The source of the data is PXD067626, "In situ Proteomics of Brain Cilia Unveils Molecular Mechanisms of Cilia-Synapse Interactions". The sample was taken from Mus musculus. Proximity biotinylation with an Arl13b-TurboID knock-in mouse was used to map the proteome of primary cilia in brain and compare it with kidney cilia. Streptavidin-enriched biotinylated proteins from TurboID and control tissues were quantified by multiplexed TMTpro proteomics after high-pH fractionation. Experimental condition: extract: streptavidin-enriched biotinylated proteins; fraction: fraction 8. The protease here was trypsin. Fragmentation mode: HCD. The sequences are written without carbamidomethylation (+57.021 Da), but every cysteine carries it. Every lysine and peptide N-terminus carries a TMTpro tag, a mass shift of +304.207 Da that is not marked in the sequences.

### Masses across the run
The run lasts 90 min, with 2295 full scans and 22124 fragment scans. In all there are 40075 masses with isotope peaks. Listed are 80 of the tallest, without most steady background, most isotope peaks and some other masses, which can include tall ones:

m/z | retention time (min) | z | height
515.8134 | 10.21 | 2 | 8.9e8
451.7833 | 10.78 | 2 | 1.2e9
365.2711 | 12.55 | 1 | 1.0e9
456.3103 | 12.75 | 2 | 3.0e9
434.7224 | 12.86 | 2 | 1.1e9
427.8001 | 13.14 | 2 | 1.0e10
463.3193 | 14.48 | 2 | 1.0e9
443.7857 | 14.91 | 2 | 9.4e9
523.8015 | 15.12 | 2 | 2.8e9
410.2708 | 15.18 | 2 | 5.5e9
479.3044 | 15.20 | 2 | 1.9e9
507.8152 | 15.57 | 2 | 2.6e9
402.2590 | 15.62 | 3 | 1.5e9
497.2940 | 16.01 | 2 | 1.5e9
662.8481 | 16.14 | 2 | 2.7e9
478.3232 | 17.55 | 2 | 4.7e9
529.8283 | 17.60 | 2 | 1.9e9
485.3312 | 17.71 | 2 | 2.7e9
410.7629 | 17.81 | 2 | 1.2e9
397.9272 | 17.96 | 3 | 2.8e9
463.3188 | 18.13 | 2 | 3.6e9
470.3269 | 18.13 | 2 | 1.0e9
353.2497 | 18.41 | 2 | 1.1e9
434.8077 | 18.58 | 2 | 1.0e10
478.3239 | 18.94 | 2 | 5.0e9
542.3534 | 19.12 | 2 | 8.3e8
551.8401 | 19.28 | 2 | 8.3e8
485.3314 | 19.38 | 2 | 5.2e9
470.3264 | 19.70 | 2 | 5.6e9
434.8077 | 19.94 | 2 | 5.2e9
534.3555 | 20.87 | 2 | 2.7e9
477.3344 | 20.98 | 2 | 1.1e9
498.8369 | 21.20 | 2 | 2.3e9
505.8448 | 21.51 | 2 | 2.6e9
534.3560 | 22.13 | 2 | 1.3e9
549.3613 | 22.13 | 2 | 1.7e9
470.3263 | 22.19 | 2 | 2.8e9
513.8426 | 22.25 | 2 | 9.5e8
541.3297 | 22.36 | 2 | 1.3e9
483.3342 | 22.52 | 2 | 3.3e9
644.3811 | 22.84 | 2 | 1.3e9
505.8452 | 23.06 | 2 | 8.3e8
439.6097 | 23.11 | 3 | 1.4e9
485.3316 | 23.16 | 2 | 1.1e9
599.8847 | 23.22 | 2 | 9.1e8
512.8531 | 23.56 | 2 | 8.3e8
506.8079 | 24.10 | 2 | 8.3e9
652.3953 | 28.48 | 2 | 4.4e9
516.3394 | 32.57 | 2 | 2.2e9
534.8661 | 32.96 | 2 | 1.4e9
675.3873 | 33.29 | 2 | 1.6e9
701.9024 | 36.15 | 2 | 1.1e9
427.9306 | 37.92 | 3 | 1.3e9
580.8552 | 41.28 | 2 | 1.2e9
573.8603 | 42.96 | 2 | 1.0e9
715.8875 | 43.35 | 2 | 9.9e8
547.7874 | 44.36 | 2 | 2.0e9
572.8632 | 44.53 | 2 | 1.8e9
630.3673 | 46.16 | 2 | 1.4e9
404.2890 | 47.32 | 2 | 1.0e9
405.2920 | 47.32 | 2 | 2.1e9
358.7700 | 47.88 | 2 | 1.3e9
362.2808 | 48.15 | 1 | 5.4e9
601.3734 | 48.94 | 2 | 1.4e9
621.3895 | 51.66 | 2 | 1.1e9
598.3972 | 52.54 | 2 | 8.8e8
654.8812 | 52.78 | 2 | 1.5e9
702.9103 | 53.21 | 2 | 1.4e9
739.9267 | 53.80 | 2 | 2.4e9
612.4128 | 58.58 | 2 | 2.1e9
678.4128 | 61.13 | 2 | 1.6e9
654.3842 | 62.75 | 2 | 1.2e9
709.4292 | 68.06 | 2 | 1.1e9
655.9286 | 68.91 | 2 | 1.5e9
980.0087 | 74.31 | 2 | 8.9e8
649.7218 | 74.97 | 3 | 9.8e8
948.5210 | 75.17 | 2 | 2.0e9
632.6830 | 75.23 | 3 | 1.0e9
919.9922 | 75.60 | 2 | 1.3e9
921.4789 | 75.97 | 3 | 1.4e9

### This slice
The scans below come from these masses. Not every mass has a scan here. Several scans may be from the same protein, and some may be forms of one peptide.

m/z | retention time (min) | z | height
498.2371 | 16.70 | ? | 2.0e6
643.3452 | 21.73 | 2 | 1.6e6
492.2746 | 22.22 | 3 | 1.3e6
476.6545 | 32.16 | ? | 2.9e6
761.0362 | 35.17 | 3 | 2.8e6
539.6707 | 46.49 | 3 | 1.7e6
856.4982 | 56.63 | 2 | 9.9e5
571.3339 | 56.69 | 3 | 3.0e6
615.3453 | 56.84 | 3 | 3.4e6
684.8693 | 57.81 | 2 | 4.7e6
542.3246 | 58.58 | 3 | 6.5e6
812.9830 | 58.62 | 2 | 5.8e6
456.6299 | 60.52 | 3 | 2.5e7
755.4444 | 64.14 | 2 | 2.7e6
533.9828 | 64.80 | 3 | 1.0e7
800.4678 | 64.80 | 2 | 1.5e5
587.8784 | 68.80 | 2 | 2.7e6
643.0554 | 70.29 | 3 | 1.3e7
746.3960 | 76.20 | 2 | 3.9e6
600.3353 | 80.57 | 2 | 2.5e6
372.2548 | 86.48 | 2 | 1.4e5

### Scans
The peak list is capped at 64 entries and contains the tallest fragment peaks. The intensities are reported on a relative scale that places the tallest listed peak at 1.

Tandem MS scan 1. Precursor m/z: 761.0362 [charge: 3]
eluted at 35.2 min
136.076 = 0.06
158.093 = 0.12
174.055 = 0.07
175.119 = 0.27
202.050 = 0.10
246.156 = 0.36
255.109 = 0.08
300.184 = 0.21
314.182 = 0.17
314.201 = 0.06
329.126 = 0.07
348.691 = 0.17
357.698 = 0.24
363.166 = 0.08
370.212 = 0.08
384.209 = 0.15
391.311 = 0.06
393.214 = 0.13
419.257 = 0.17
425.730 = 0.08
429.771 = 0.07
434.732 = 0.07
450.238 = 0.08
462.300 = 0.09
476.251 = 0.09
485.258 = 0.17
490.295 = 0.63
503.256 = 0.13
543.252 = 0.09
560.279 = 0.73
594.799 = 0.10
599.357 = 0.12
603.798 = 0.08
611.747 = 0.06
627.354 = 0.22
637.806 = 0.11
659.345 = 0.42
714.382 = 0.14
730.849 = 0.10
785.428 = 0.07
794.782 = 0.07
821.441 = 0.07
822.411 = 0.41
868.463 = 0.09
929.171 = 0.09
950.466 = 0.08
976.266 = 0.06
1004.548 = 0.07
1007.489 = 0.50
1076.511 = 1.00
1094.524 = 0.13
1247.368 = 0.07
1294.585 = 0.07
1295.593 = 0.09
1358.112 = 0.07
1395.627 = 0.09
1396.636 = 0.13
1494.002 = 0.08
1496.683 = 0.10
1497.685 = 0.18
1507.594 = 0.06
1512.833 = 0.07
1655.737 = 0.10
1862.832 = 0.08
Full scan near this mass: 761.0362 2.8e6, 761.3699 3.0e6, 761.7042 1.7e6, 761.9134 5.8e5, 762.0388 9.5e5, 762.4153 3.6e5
Explained peaks: -
Candidate peptides: no peptide assigned

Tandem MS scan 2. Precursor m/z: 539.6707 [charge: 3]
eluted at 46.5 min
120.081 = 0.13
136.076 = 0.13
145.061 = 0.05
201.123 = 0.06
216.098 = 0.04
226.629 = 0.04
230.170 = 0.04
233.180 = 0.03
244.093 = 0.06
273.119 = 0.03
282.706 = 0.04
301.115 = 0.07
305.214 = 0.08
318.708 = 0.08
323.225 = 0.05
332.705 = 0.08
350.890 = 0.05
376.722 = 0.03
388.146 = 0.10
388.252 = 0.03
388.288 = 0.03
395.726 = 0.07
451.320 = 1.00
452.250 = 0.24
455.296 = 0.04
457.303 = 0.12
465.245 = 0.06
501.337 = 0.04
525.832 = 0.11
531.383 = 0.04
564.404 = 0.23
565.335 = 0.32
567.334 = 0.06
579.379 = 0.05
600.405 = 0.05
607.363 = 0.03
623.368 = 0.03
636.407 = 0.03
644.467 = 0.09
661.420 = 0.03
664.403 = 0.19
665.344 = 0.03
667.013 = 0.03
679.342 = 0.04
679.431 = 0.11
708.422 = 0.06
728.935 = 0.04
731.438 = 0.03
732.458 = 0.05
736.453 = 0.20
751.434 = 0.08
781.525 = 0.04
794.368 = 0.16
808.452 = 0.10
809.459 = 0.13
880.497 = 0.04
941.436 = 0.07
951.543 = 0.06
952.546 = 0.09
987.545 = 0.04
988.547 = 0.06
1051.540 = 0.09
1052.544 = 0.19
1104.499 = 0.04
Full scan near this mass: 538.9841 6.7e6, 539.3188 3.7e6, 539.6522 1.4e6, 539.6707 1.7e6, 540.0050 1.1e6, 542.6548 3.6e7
Explained peaks:
- 451.320: y1 +K
- 579.379: y3 +GA
- 708.422: y4 +E
- 531.383: b2 +LL
- 644.467: b3 +L
- 781.525: b4 +H
- 455.296: b5²⁺ +Q
- 305.214: cleaved tag
Candidate peptides:
  LLLHQEGAK [99%]
Source protein: Catenin beta-1 (Ctnnb1, Q02248)

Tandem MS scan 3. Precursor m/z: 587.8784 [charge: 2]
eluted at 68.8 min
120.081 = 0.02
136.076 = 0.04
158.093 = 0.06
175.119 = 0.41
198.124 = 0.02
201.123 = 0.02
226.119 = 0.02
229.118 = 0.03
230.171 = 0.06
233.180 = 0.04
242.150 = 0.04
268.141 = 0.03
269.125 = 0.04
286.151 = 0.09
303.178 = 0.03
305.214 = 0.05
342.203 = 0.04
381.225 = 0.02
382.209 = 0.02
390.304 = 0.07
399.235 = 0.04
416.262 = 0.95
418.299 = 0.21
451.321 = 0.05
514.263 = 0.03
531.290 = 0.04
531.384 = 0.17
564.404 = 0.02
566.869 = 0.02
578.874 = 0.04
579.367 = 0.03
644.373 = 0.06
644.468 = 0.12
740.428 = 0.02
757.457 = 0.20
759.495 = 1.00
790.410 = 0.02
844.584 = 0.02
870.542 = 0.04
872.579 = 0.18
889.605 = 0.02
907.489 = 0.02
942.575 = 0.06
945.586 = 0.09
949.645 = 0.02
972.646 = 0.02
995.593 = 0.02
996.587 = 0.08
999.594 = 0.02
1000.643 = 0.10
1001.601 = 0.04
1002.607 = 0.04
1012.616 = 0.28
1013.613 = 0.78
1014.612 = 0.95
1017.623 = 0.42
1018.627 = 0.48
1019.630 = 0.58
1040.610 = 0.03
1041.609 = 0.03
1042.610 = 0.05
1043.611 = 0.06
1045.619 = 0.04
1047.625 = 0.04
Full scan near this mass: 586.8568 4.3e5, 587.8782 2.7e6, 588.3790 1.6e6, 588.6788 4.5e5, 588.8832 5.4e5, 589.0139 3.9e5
Explained peaks:
- 175.119: y1 +R
- 303.178: y2 +Q
- 416.262: y3 +L
- 531.290: y4 +D
- 644.373: y5 +L
- 757.457: y6 +L
- 418.299: b1 +I
- 531.384: b2 +L
- 644.468: b3 +L
- 759.495: b4 +D
- 872.579: b5 +L
- 1000.643: b6 +Q
- 158.093: y1-NH3
- 286.151: y2-NH3
- 399.235: y3-NH3
- 514.263: y4-NH3
- 740.428: y6-NH3
- 390.304: a1
- 844.584: a5
- 972.646: a6
- 578.874: prec-H2O²⁺
- 579.367: prec-NH3²⁺
- 201.123: int. LD-CO
- 229.118: int. LD
- 242.150: int. LQ
- 342.203: int. LLD
- 305.214: cleaved tag
Candidate peptides:
  ILLDLQR [98%]
Source protein: Inositol hexakisphosphate and diphosphoinositol-pentakisphosphate kinase 1 (Ppip5k1, A2ARP1)

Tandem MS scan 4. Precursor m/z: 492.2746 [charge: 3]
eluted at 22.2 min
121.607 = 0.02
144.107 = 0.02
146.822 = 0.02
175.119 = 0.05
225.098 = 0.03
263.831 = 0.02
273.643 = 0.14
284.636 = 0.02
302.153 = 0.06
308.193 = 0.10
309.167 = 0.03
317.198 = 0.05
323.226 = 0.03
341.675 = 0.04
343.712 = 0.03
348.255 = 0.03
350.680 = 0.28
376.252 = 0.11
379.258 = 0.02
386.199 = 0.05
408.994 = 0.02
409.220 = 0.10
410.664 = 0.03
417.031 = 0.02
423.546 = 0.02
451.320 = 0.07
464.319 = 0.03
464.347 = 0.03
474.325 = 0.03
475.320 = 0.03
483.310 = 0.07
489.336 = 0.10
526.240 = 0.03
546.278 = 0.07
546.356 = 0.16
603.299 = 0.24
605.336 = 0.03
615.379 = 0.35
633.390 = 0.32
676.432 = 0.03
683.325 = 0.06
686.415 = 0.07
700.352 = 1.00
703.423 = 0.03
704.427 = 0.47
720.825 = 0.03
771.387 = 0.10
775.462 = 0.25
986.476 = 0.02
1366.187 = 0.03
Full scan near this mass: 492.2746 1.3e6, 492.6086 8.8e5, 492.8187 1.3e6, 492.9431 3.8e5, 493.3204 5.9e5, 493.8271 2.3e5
Explained peaks:
- 175.119: y1 +R
- 409.220: y3 +SF
- 546.278: y4 +H
- 273.643: y4²⁺
- 603.299: y5 +G
- 302.153: y5²⁺
- 700.352: y6 +P
- 350.680: y6²⁺
- 771.387: y7 +A
- 386.199: y7²⁺
- 986.476: y10 +GSA
- 376.252: b1 +A
- 489.336: b2 +I
- 546.356: b3 +G
- 633.390: b4 +S
- 704.427: b5 +A
- 775.462: b6 +A
- 683.325: y6-NH3
- 341.675: y6-H2O²⁺
- 615.379: b4-H2O
- 686.415: b5-H2O
- 348.255: a1
- 676.432: a5
- 225.098: int. HS
- 526.240: int. PGHSF
Candidate peptides:
  AIGSAAPGHSFR [99%]
Source protein: Diacylglycerol kinase theta (Dgkq, Q6P5E8)

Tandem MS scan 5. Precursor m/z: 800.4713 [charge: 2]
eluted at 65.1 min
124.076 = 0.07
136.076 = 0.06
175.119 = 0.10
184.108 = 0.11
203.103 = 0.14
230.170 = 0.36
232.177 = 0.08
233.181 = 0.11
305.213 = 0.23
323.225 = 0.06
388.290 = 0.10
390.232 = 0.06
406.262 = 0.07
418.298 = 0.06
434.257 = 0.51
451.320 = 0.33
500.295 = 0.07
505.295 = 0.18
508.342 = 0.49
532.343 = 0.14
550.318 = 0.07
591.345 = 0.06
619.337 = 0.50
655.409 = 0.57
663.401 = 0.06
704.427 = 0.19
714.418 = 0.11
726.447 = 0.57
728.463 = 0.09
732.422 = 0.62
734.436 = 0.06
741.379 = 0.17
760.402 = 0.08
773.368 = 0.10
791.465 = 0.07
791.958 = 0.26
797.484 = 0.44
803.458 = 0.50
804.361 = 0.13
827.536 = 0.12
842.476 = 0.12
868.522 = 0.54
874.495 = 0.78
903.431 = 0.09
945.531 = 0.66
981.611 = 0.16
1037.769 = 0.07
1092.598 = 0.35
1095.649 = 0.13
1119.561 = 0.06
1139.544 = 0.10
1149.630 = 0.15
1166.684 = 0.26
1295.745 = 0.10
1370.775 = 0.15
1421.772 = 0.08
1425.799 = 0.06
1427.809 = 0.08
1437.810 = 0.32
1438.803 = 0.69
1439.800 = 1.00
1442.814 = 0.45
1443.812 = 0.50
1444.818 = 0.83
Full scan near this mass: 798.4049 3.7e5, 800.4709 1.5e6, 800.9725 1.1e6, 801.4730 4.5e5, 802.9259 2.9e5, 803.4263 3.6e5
Explained peaks:
- 451.320: y1 +K
- 508.342: y2 +G
- 655.409: y3 +F
- 726.447: y4 +A
- 797.484: y5 +A
- 868.522: y6 +A
- 981.611: y7 +L
- 1095.649: y8 +N
- 1166.684: y9 +A
- 434.257: b1 +E
- 505.295: b2 +A
- 619.337: b3 +N
- 732.422: b4 +L
- 803.458: b5 +A
- 874.495: b6 +A
- 945.531: b7 +A
- 1092.598: b8 +F
- 1149.630: b9 +G
- 714.418: b4-H2O
- 406.262: a1
- 591.345: a3
- 704.427: a4
- 791.465: prec-H2O²⁺
- 791.958: prec-NH3²⁺
- 305.213: cleaved tag
Candidate peptides:
  EANLAAAFGK [99%]
Source protein: Dihydrolipoyl dehydrogenase, mitochondrial (Dld, O08749)

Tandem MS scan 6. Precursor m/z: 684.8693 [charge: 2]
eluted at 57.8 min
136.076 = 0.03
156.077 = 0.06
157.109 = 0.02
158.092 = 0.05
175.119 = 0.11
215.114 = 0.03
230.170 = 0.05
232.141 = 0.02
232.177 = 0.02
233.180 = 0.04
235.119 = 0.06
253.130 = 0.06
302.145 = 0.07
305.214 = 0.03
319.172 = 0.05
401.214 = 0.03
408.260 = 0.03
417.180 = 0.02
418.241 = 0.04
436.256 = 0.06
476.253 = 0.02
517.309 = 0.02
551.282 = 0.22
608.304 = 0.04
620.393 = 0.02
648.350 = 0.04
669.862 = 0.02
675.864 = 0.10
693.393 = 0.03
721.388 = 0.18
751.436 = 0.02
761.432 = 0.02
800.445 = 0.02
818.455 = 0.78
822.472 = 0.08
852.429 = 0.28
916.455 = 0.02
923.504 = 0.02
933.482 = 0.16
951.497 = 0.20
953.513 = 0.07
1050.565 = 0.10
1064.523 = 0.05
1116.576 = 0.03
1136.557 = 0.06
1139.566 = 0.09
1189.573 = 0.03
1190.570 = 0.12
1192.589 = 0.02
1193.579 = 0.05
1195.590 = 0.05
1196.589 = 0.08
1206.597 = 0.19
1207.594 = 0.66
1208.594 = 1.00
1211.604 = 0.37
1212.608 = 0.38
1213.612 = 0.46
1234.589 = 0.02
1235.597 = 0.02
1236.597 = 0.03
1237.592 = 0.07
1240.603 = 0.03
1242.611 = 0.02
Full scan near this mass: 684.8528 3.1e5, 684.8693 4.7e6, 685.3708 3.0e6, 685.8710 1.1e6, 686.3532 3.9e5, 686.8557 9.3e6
Explained peaks:
- 175.119: y1 +R
- 232.141: y2 +G
- 319.172: y3 +S
- 418.241: y4 +V
- 517.309: y5 +V
- 648.350: y6 +M
- 761.432: y7 +L
- 818.455: y8 +G
- 933.482: y9 +D
- 436.256: b1 +M
- 551.282: b2 +D
- 608.304: b3 +G
- 721.388: b4 +L
- 852.429: b5 +M
- 951.497: b6 +V
- 1050.565: b7 +V
- 157.109: y1-H2O
- 158.092: y1-NH3
- 215.114: y2-NH3
- 302.145: y3-NH3
- 401.214: y4-NH3
- 800.445: y8-H2O
- 916.455: y9-NH3
- 408.260: a1
- 693.393: a4
- 923.504: a6
- 675.864: prec-H2O²⁺
- 417.180: int. DGLM
- 305.214: cleaved tag
Candidate peptides:
  MDGLMVVSGR [99%]
Source protein: Disco interacting protein 2 homolog C (Dip2c, E9PWR4)

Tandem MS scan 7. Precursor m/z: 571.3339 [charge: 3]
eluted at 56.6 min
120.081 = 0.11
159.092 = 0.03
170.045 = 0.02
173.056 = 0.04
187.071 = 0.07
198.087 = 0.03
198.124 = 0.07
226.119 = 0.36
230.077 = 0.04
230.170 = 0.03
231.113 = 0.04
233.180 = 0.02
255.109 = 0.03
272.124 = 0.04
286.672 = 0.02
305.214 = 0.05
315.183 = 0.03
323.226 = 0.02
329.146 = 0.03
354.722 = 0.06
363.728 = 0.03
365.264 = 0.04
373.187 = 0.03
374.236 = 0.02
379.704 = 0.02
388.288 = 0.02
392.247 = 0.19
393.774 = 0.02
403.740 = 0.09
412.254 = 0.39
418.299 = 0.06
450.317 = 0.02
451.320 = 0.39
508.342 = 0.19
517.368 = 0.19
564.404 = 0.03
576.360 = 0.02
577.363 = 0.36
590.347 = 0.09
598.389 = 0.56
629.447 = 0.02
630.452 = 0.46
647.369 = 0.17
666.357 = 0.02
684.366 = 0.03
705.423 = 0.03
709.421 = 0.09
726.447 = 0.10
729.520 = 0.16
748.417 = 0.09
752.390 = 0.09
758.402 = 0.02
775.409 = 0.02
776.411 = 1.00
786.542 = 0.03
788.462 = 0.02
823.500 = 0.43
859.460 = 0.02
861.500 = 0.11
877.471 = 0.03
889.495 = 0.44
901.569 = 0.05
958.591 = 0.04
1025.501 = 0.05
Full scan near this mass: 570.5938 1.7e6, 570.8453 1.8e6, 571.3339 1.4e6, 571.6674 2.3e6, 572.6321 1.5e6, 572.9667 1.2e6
Explained peaks:
- 451.320: y1 +K
- 598.389: y2 +F
- 726.447: y3 +Q
- 363.728: y3²⁺
- 823.500: y4 +P
- 412.254: y4²⁺
- 392.247: b1 +S
- 590.347: b3 +PT
- 647.369: b4 +G
- 776.411: b5 +E
- 889.495: b6 +I
- 709.421: y3-NH3
- 403.740: y4-NH3²⁺
- 758.402: b5-H2O
- 748.417: a5
- 861.500: a6
- 187.071: int. GE
- 198.124: int. PQ-CO
- 226.119: int. PQ
- 373.187: int. PQF
- 120.081: Imm-F
- 305.214: cleaved tag
Candidate peptides:
  SPTGEIPQFK [99%]
Source protein: Disco interacting protein 2 homolog C (Dip2c, E9PWR4)

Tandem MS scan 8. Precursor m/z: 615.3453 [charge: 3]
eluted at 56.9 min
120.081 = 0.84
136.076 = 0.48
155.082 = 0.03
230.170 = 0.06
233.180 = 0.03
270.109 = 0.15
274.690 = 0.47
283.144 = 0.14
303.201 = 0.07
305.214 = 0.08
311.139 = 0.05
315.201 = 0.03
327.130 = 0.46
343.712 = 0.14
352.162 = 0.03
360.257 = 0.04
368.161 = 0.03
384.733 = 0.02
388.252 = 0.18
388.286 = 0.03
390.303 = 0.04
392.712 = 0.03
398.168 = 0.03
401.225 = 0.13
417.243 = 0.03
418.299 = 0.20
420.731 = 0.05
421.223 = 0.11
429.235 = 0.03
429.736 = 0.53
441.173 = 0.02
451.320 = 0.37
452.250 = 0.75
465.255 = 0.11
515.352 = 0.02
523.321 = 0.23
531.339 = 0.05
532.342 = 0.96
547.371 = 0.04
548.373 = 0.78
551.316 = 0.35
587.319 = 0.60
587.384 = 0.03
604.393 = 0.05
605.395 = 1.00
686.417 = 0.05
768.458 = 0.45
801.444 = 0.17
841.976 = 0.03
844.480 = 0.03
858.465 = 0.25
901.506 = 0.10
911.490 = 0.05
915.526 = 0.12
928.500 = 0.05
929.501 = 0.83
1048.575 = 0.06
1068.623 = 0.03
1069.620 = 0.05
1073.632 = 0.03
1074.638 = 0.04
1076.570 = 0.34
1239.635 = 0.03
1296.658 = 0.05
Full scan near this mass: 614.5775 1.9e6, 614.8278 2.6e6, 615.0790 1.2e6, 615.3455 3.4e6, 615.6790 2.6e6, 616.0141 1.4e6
Explained peaks:
- 451.320: y1 +K
- 548.373: y2 +P
- 274.690: y2²⁺
- 605.395: y3 +G
- 303.201: y3²⁺
- 768.458: y4 +Y
- 384.733: y4²⁺
- 915.526: y5 +F
- 418.299: b1 +L
- 532.342: b2 +N
- 686.417: b4 +PG
- 801.444: b5 +D
- 858.465: b6 +G
- 929.501: b7 +A
- 1076.570: b8 +F
- 1239.635: b9 +Y
- 1296.658: b10 +G
- 587.384: y3-H2O
- 911.490: b7-H2O
- 390.303: a1
- 901.506: a7
- 1048.575: a8
- 155.082: int. PG
- 270.109: int. PGD
- 283.144: int. FY-CO
- 311.139: int. FY
- 327.130: int. PGDG
- 368.161: int. FYG
- 398.168: int. PGDGA
- 120.081: Imm-F
- 136.076: Imm-Y
- 305.214: cleaved tag
Candidate peptides:
  LNPGDGAFYGPK [65%]
  INPGDGAFYGPK [35%]
Leucine and isoleucine cannot be told apart here.
Source protein: Threonine--tRNA ligase, mitochondrial (Tars2, Q3UQ84) (or a close relative)

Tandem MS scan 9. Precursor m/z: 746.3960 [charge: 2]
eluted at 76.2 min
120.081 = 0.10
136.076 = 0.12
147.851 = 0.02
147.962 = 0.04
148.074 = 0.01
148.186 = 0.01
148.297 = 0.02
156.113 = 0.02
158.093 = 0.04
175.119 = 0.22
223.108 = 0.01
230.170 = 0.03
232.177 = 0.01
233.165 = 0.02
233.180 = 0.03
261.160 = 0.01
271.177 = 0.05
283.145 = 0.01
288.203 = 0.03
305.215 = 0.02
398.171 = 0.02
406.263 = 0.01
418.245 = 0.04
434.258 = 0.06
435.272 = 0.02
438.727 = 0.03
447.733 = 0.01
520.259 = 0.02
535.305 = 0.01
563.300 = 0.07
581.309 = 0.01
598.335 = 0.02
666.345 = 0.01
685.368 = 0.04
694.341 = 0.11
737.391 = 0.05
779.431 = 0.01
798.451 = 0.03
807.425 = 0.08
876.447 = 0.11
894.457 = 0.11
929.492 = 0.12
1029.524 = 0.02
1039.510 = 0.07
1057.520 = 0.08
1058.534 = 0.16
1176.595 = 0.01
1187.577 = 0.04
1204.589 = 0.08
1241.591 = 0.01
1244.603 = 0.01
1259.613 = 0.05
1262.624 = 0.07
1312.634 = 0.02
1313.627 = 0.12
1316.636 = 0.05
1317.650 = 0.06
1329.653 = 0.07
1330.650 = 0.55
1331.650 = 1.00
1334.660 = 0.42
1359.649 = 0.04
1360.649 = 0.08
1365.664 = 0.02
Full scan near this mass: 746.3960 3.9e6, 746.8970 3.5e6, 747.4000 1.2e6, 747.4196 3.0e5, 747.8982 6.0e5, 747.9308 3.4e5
Explained peaks:
- 175.119: y1 +R
- 288.203: y2 +L
- 435.272: y3 +F
- 598.335: y4 +Y
- 685.368: y5 +S
- 798.451: y6 +I
- 929.492: y7 +M
- 1058.534: y8 +E
- 434.258: b1 +E
- 563.300: b2 +E
- 694.341: b3 +M
- 807.425: b4 +I
- 894.457: b5 +S
- 1057.520: b6 +Y
- 1204.589: b7 +F
- 158.093: y1-NH3
- 271.177: y2-NH3
- 418.245: y3-NH3
- 581.309: y4-NH3
- 876.447: b5-H2O
- 1039.510: b6-H2O
- 406.263: a1
- 535.305: a2
- 666.345: a3
- 779.431: a4
- 1029.524: a6
- 1176.595: a7
- 737.391: prec-H2O²⁺
- 398.171: int. SYF
- 120.081: Imm-F
- 136.076: Imm-Y
- 305.215: cleaved tag
Candidate peptides:
  EEMISYFLR [99%]
Source protein: RAS guanyl-releasing protein 2 (Rasgrp2, Q9QUG9)

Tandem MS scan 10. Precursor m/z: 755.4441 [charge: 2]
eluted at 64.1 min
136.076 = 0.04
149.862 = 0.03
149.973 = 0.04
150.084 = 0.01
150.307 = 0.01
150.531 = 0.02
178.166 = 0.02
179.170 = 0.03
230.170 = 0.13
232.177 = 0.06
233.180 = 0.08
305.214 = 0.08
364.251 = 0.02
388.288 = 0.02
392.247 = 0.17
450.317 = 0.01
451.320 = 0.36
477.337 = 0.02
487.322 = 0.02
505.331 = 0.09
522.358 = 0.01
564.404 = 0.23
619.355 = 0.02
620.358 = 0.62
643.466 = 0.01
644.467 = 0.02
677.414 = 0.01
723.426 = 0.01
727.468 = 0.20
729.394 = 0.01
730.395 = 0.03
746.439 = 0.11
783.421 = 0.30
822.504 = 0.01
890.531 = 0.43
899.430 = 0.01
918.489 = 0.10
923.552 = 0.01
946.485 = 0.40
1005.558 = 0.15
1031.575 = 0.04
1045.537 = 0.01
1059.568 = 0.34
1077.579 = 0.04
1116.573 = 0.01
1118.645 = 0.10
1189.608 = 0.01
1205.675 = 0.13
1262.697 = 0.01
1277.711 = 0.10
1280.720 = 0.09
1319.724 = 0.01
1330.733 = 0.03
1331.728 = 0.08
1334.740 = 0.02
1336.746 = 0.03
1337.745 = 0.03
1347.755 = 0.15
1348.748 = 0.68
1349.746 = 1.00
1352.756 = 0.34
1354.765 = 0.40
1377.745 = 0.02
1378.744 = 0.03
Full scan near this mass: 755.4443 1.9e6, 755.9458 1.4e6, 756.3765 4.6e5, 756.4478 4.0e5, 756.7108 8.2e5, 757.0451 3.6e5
Explained peaks:
- 451.320: y1 +K
- 564.404: y2 +L
- 727.468: y3 +Y
- 890.531: y4 +Y
- 1005.558: y5 +D
- 1118.645: y6 +L
- 392.247: b1 +S
- 505.331: b2 +L
- 620.358: b3 +D
- 783.421: b4 +Y
- 946.485: b5 +Y
- 1059.568: b6 +L
- 487.322: b2-H2O
- 364.251: a1
- 477.337: a2
- 918.489: a5
- 1031.575: a6
- 746.439: prec-H2O²⁺
- 136.076: Imm-Y
- 305.214: cleaved tag
Candidate peptides:
  SLDYYLK [99%]
Source protein: Carnitine O-acetyltransferase (Crat, P47934)

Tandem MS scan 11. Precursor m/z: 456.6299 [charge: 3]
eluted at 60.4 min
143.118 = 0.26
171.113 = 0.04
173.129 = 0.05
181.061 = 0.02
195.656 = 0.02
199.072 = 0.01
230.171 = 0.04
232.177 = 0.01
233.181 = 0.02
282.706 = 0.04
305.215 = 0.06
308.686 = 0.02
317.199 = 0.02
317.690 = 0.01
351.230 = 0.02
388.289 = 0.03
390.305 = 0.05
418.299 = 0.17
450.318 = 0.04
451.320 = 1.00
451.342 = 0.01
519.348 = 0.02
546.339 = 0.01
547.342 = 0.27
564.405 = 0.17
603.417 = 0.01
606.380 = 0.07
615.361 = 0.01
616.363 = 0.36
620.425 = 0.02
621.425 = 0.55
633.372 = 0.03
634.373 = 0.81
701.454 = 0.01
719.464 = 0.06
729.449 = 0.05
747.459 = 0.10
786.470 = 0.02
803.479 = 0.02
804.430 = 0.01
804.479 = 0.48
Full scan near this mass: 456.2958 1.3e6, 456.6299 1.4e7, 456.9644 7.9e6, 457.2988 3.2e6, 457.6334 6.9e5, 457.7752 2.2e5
Explained peaks:
- 451.320: y1 +K
- 564.405: y2 +L
- 282.706: y2²⁺
- 621.425: y3 +G
- 418.299: b1 +I
- 547.342: b2 +E
- 634.373: b3 +S
- 747.459: b4 +I
- 804.479: b5 +G
- 603.417: y3-H2O
- 616.363: b3-H2O
- 729.449: b4-H2O
- 786.470: b5-H2O
- 390.305: a1
- 519.348: a2
- 606.380: a3
- 719.464: a4
- 143.118: int. IG-CO
- 171.113: int. IG
- 305.215: cleaved tag
Candidate peptides:
  IESIGLK [45%]
  IESLGIK [45%]
  LESLGLK [5%]
Leucine and isoleucine cannot be told apart here.
Source protein: PRA1 family protein 2 (Praf2, Q9JIG8) (or a close relative)

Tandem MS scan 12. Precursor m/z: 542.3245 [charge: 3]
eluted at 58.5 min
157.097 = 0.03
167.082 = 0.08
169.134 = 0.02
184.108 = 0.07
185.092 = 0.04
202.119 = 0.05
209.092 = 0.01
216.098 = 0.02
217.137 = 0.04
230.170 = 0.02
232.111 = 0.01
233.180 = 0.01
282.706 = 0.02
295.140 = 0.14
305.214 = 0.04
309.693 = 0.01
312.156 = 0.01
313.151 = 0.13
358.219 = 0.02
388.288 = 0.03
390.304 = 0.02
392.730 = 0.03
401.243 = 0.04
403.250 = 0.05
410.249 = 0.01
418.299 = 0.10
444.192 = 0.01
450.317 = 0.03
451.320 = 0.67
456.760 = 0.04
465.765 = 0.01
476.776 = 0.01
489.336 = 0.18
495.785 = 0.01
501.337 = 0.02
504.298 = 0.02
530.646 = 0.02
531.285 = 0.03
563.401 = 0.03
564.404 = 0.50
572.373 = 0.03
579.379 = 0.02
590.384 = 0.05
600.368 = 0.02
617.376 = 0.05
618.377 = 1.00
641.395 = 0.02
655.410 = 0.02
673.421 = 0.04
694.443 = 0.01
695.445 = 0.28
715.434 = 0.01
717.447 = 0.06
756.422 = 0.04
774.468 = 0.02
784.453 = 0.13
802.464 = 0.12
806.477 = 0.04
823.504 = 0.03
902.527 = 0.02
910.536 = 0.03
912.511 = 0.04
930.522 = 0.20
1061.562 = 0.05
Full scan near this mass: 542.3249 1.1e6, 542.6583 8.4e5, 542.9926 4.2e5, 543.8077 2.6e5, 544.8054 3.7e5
Explained peaks:
- 451.320: y1 +K
- 564.404: y2 +L
- 282.706: y2²⁺
- 695.445: y3 +M
- 823.504: y4 +Q
- 910.536: y5 +S
- 504.298: y6²⁺ +P
- 418.299: b1 +L
- 489.336: b2 +A
- 618.377: b3 +E
- 715.434: b4 +P
- 802.464: b5 +S
- 930.522: b6 +Q
- 1061.562: b7 +M
- 806.477: y4-NH3
- 495.785: y6-NH3²⁺
- 600.368: b3-H2O
- 784.453: b5-H2O
- 912.511: b6-H2O
- 390.304: a1
- 590.384: a3
- 774.468: a5
- 902.527: a6
- 157.097: int. PS-CO
- 167.082: int. PS-H2O
- 185.092: int. PS
- 216.098: int. SQ
- 295.140: int. PSQ-H2O
- 313.151: int. PSQ
- 444.192: int. PSQM
- 305.214: cleaved tag
Candidate peptides:
  LAEPSQMLK [99%]
Source protein: Catenin beta-1 (Ctnnb1, Q02248)

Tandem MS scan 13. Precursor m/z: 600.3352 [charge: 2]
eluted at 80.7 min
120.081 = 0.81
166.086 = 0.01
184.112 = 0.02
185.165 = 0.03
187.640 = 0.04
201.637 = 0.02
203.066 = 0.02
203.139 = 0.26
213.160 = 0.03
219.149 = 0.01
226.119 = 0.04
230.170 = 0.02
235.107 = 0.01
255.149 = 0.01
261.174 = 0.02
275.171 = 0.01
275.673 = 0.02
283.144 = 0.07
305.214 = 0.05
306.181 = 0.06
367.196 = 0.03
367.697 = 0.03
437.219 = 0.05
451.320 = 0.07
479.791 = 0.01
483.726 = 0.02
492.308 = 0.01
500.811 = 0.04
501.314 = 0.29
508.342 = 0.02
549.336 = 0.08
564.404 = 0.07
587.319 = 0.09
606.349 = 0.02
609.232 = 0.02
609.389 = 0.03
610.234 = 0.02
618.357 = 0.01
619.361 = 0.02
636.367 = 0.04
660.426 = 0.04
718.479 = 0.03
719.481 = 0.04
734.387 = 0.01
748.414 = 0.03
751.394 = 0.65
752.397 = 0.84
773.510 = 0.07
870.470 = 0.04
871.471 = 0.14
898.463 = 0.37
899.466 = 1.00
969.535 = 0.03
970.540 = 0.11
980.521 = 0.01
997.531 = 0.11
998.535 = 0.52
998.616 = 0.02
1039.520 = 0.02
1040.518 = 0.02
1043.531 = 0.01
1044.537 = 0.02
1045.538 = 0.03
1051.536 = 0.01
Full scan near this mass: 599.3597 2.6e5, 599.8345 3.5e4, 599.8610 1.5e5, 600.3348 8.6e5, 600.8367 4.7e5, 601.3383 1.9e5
Explained peaks:
- 203.139: y2 +LA
- 549.336: b2 +PF
- 636.367: b3 +S
- 751.394: b4 +D
- 898.463: b5 +F
- 997.531: b6 +V
- 618.357: b3-H2O
- 870.470: a5
- 969.535: a6
- 120.081: Imm-F
- 305.214: cleaved tag
Candidate peptides:
  PFSDFVLA [95%]
Source protein: Mitochondrial chaperone BCS1 (Bcs1l, Q9CZP5)

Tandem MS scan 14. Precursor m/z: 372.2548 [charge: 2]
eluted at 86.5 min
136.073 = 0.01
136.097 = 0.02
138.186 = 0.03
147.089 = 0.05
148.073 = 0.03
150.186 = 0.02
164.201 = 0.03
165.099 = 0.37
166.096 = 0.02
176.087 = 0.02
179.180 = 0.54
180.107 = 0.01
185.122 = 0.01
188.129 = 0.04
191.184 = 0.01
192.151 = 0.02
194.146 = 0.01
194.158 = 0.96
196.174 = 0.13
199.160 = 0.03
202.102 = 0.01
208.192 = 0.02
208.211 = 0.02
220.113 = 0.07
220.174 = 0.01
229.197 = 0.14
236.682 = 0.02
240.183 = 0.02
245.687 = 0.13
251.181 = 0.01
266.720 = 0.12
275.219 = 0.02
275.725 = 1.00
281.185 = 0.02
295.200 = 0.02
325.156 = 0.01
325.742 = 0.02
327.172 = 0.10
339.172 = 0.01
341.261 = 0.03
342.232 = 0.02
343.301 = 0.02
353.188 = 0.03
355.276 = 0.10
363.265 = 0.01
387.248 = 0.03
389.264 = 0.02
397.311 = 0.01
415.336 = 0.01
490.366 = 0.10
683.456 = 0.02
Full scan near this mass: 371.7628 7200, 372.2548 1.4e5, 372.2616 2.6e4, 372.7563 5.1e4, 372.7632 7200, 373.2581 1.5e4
Explained peaks: -
Candidate peptides: unknown

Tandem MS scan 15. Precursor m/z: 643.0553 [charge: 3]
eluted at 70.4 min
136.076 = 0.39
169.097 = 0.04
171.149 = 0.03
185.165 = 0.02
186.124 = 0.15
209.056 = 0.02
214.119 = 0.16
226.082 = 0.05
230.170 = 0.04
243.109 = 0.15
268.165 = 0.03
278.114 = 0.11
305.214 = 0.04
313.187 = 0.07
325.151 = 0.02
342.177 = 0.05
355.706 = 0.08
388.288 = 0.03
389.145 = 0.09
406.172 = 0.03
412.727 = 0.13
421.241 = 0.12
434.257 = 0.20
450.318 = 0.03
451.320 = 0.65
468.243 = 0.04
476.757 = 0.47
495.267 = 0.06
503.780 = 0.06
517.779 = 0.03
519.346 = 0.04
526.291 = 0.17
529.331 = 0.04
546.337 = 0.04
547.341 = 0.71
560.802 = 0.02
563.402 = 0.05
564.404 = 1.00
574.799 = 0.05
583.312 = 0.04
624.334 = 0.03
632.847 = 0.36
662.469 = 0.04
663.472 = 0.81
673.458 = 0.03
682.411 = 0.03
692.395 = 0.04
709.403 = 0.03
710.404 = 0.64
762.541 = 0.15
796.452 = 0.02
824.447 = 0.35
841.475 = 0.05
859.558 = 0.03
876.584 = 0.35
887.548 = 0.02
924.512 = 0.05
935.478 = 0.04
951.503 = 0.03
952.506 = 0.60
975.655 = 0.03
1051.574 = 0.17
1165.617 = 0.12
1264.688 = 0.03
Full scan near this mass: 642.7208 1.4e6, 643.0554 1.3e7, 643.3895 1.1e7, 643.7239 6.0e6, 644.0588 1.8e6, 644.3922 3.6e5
Explained peaks:
- 451.320: y1 +K
- 564.404: y2 +L
- 663.472: y3 +V
- 762.541: y4 +V
- 876.584: y5 +N
- 975.655: y6 +V
- 434.257: b1 +E
- 547.341: b2 +I
- 710.404: b3 +Y
- 824.447: b4 +N
- 952.506: b5 +Q
- 1051.574: b6 +V
- 1165.617: b7 +N
- 1264.688: b8 +V
- 859.558: y5-NH3
- 529.331: b2-H2O
- 692.395: b3-H2O
- 935.478: b5-NH3
- 519.346: a2
- 682.411: a3
- 796.452: a4
- 924.512: a5
- 186.124: int. VN-CO
- 214.119: int. VN
- 243.109: int. NQ
- 278.114: int. YN
- 313.187: int. VNV
- 342.177: int. NQV
- 406.172: int. YNQ
- 136.076: Imm-Y
- 305.214: cleaved tag
Candidate peptides:
  EIYNQVNVVLK [99%]
Source protein: CYFIP-related Rac1 interactor B (Cyrib, Q921M7)

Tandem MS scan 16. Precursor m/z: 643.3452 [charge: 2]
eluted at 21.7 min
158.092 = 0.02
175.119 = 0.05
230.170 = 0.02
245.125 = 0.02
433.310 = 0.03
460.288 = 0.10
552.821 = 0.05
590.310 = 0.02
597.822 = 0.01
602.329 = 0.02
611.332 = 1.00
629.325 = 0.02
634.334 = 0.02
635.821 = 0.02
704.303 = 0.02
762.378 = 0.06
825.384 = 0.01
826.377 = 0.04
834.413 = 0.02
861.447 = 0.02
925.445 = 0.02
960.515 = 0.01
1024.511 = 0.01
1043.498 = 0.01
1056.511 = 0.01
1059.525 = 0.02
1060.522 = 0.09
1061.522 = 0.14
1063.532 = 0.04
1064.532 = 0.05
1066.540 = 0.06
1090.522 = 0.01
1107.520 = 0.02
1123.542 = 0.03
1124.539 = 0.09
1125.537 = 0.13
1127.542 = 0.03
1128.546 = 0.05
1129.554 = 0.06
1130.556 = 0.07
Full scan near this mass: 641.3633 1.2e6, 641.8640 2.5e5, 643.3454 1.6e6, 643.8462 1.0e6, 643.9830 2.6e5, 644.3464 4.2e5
Explained peaks:
- 175.119: y1 +R
- 825.384: y8
- 158.092: y1-NH3
- 433.310: a2
- 634.334: prec-H2O²⁺
Candidate peptides:
  GVSFSASGNR [60%]
  anything else [40%]
Source protein: Actin-related protein 2/3 complex subunit 1A (Arpc1a, Q9R0Q6), if the peptide is right

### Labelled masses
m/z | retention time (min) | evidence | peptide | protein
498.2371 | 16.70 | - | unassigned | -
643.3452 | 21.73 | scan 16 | GVSFSASGNR (uncertain) | Arpc1a, if the peptide is right
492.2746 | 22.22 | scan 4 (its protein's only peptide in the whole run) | AIGSAAPGHSFR | Dgkq (rests on one peptide)
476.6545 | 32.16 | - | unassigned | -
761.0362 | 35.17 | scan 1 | unassigned | -
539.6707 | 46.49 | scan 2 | LLLHQEGAK | Ctnnb1
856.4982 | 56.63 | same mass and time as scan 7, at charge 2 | SPTGEIPQFK | Dip2c
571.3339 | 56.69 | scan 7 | SPTGEIPQFK | Dip2c
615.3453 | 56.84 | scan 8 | LNPGDGAFYGPK (I or L uncertain) | Tars2 (or a close relative)
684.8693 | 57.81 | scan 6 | MDGLMVVSGR | Dip2c
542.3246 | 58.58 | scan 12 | LAEPSQMLK | Ctnnb1
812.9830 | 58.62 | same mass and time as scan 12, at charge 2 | LAEPSQMLK | Ctnnb1
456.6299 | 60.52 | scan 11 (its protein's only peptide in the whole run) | IESIGLK (I or L uncertain) | Praf2 (or a close relative) (rests on one peptide)
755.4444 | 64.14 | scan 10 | SLDYYLK | Crat
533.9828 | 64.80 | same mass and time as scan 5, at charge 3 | EANLAAAFGK | Dld
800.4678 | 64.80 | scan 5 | EANLAAAFGK | Dld
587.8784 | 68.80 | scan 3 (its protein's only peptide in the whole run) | ILLDLQR | Ppip5k1 (rests on one peptide)
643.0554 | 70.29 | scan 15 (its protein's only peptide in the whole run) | EIYNQVNVVLK | Cyrib (rests on one peptide)
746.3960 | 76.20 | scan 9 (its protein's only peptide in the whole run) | EEMISYFLR | Rasgrp2 (rests on one peptide)
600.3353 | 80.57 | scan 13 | PFSDFVLA | Bcs1l
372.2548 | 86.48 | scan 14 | unassigned | -

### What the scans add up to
- Scans 2 and 12: 2 peptides of Catenin beta-1 (Ctnnb1, Q02248). These scans cover residues 125-133 and 262-270 of its 781 residues.
- Scans 6 and 7: 2 peptides of Disco interacting protein 2 homolog C (Dip2c, E9PWR4). These scans cover residues 452-461 and 794-803 of its 1557 residues.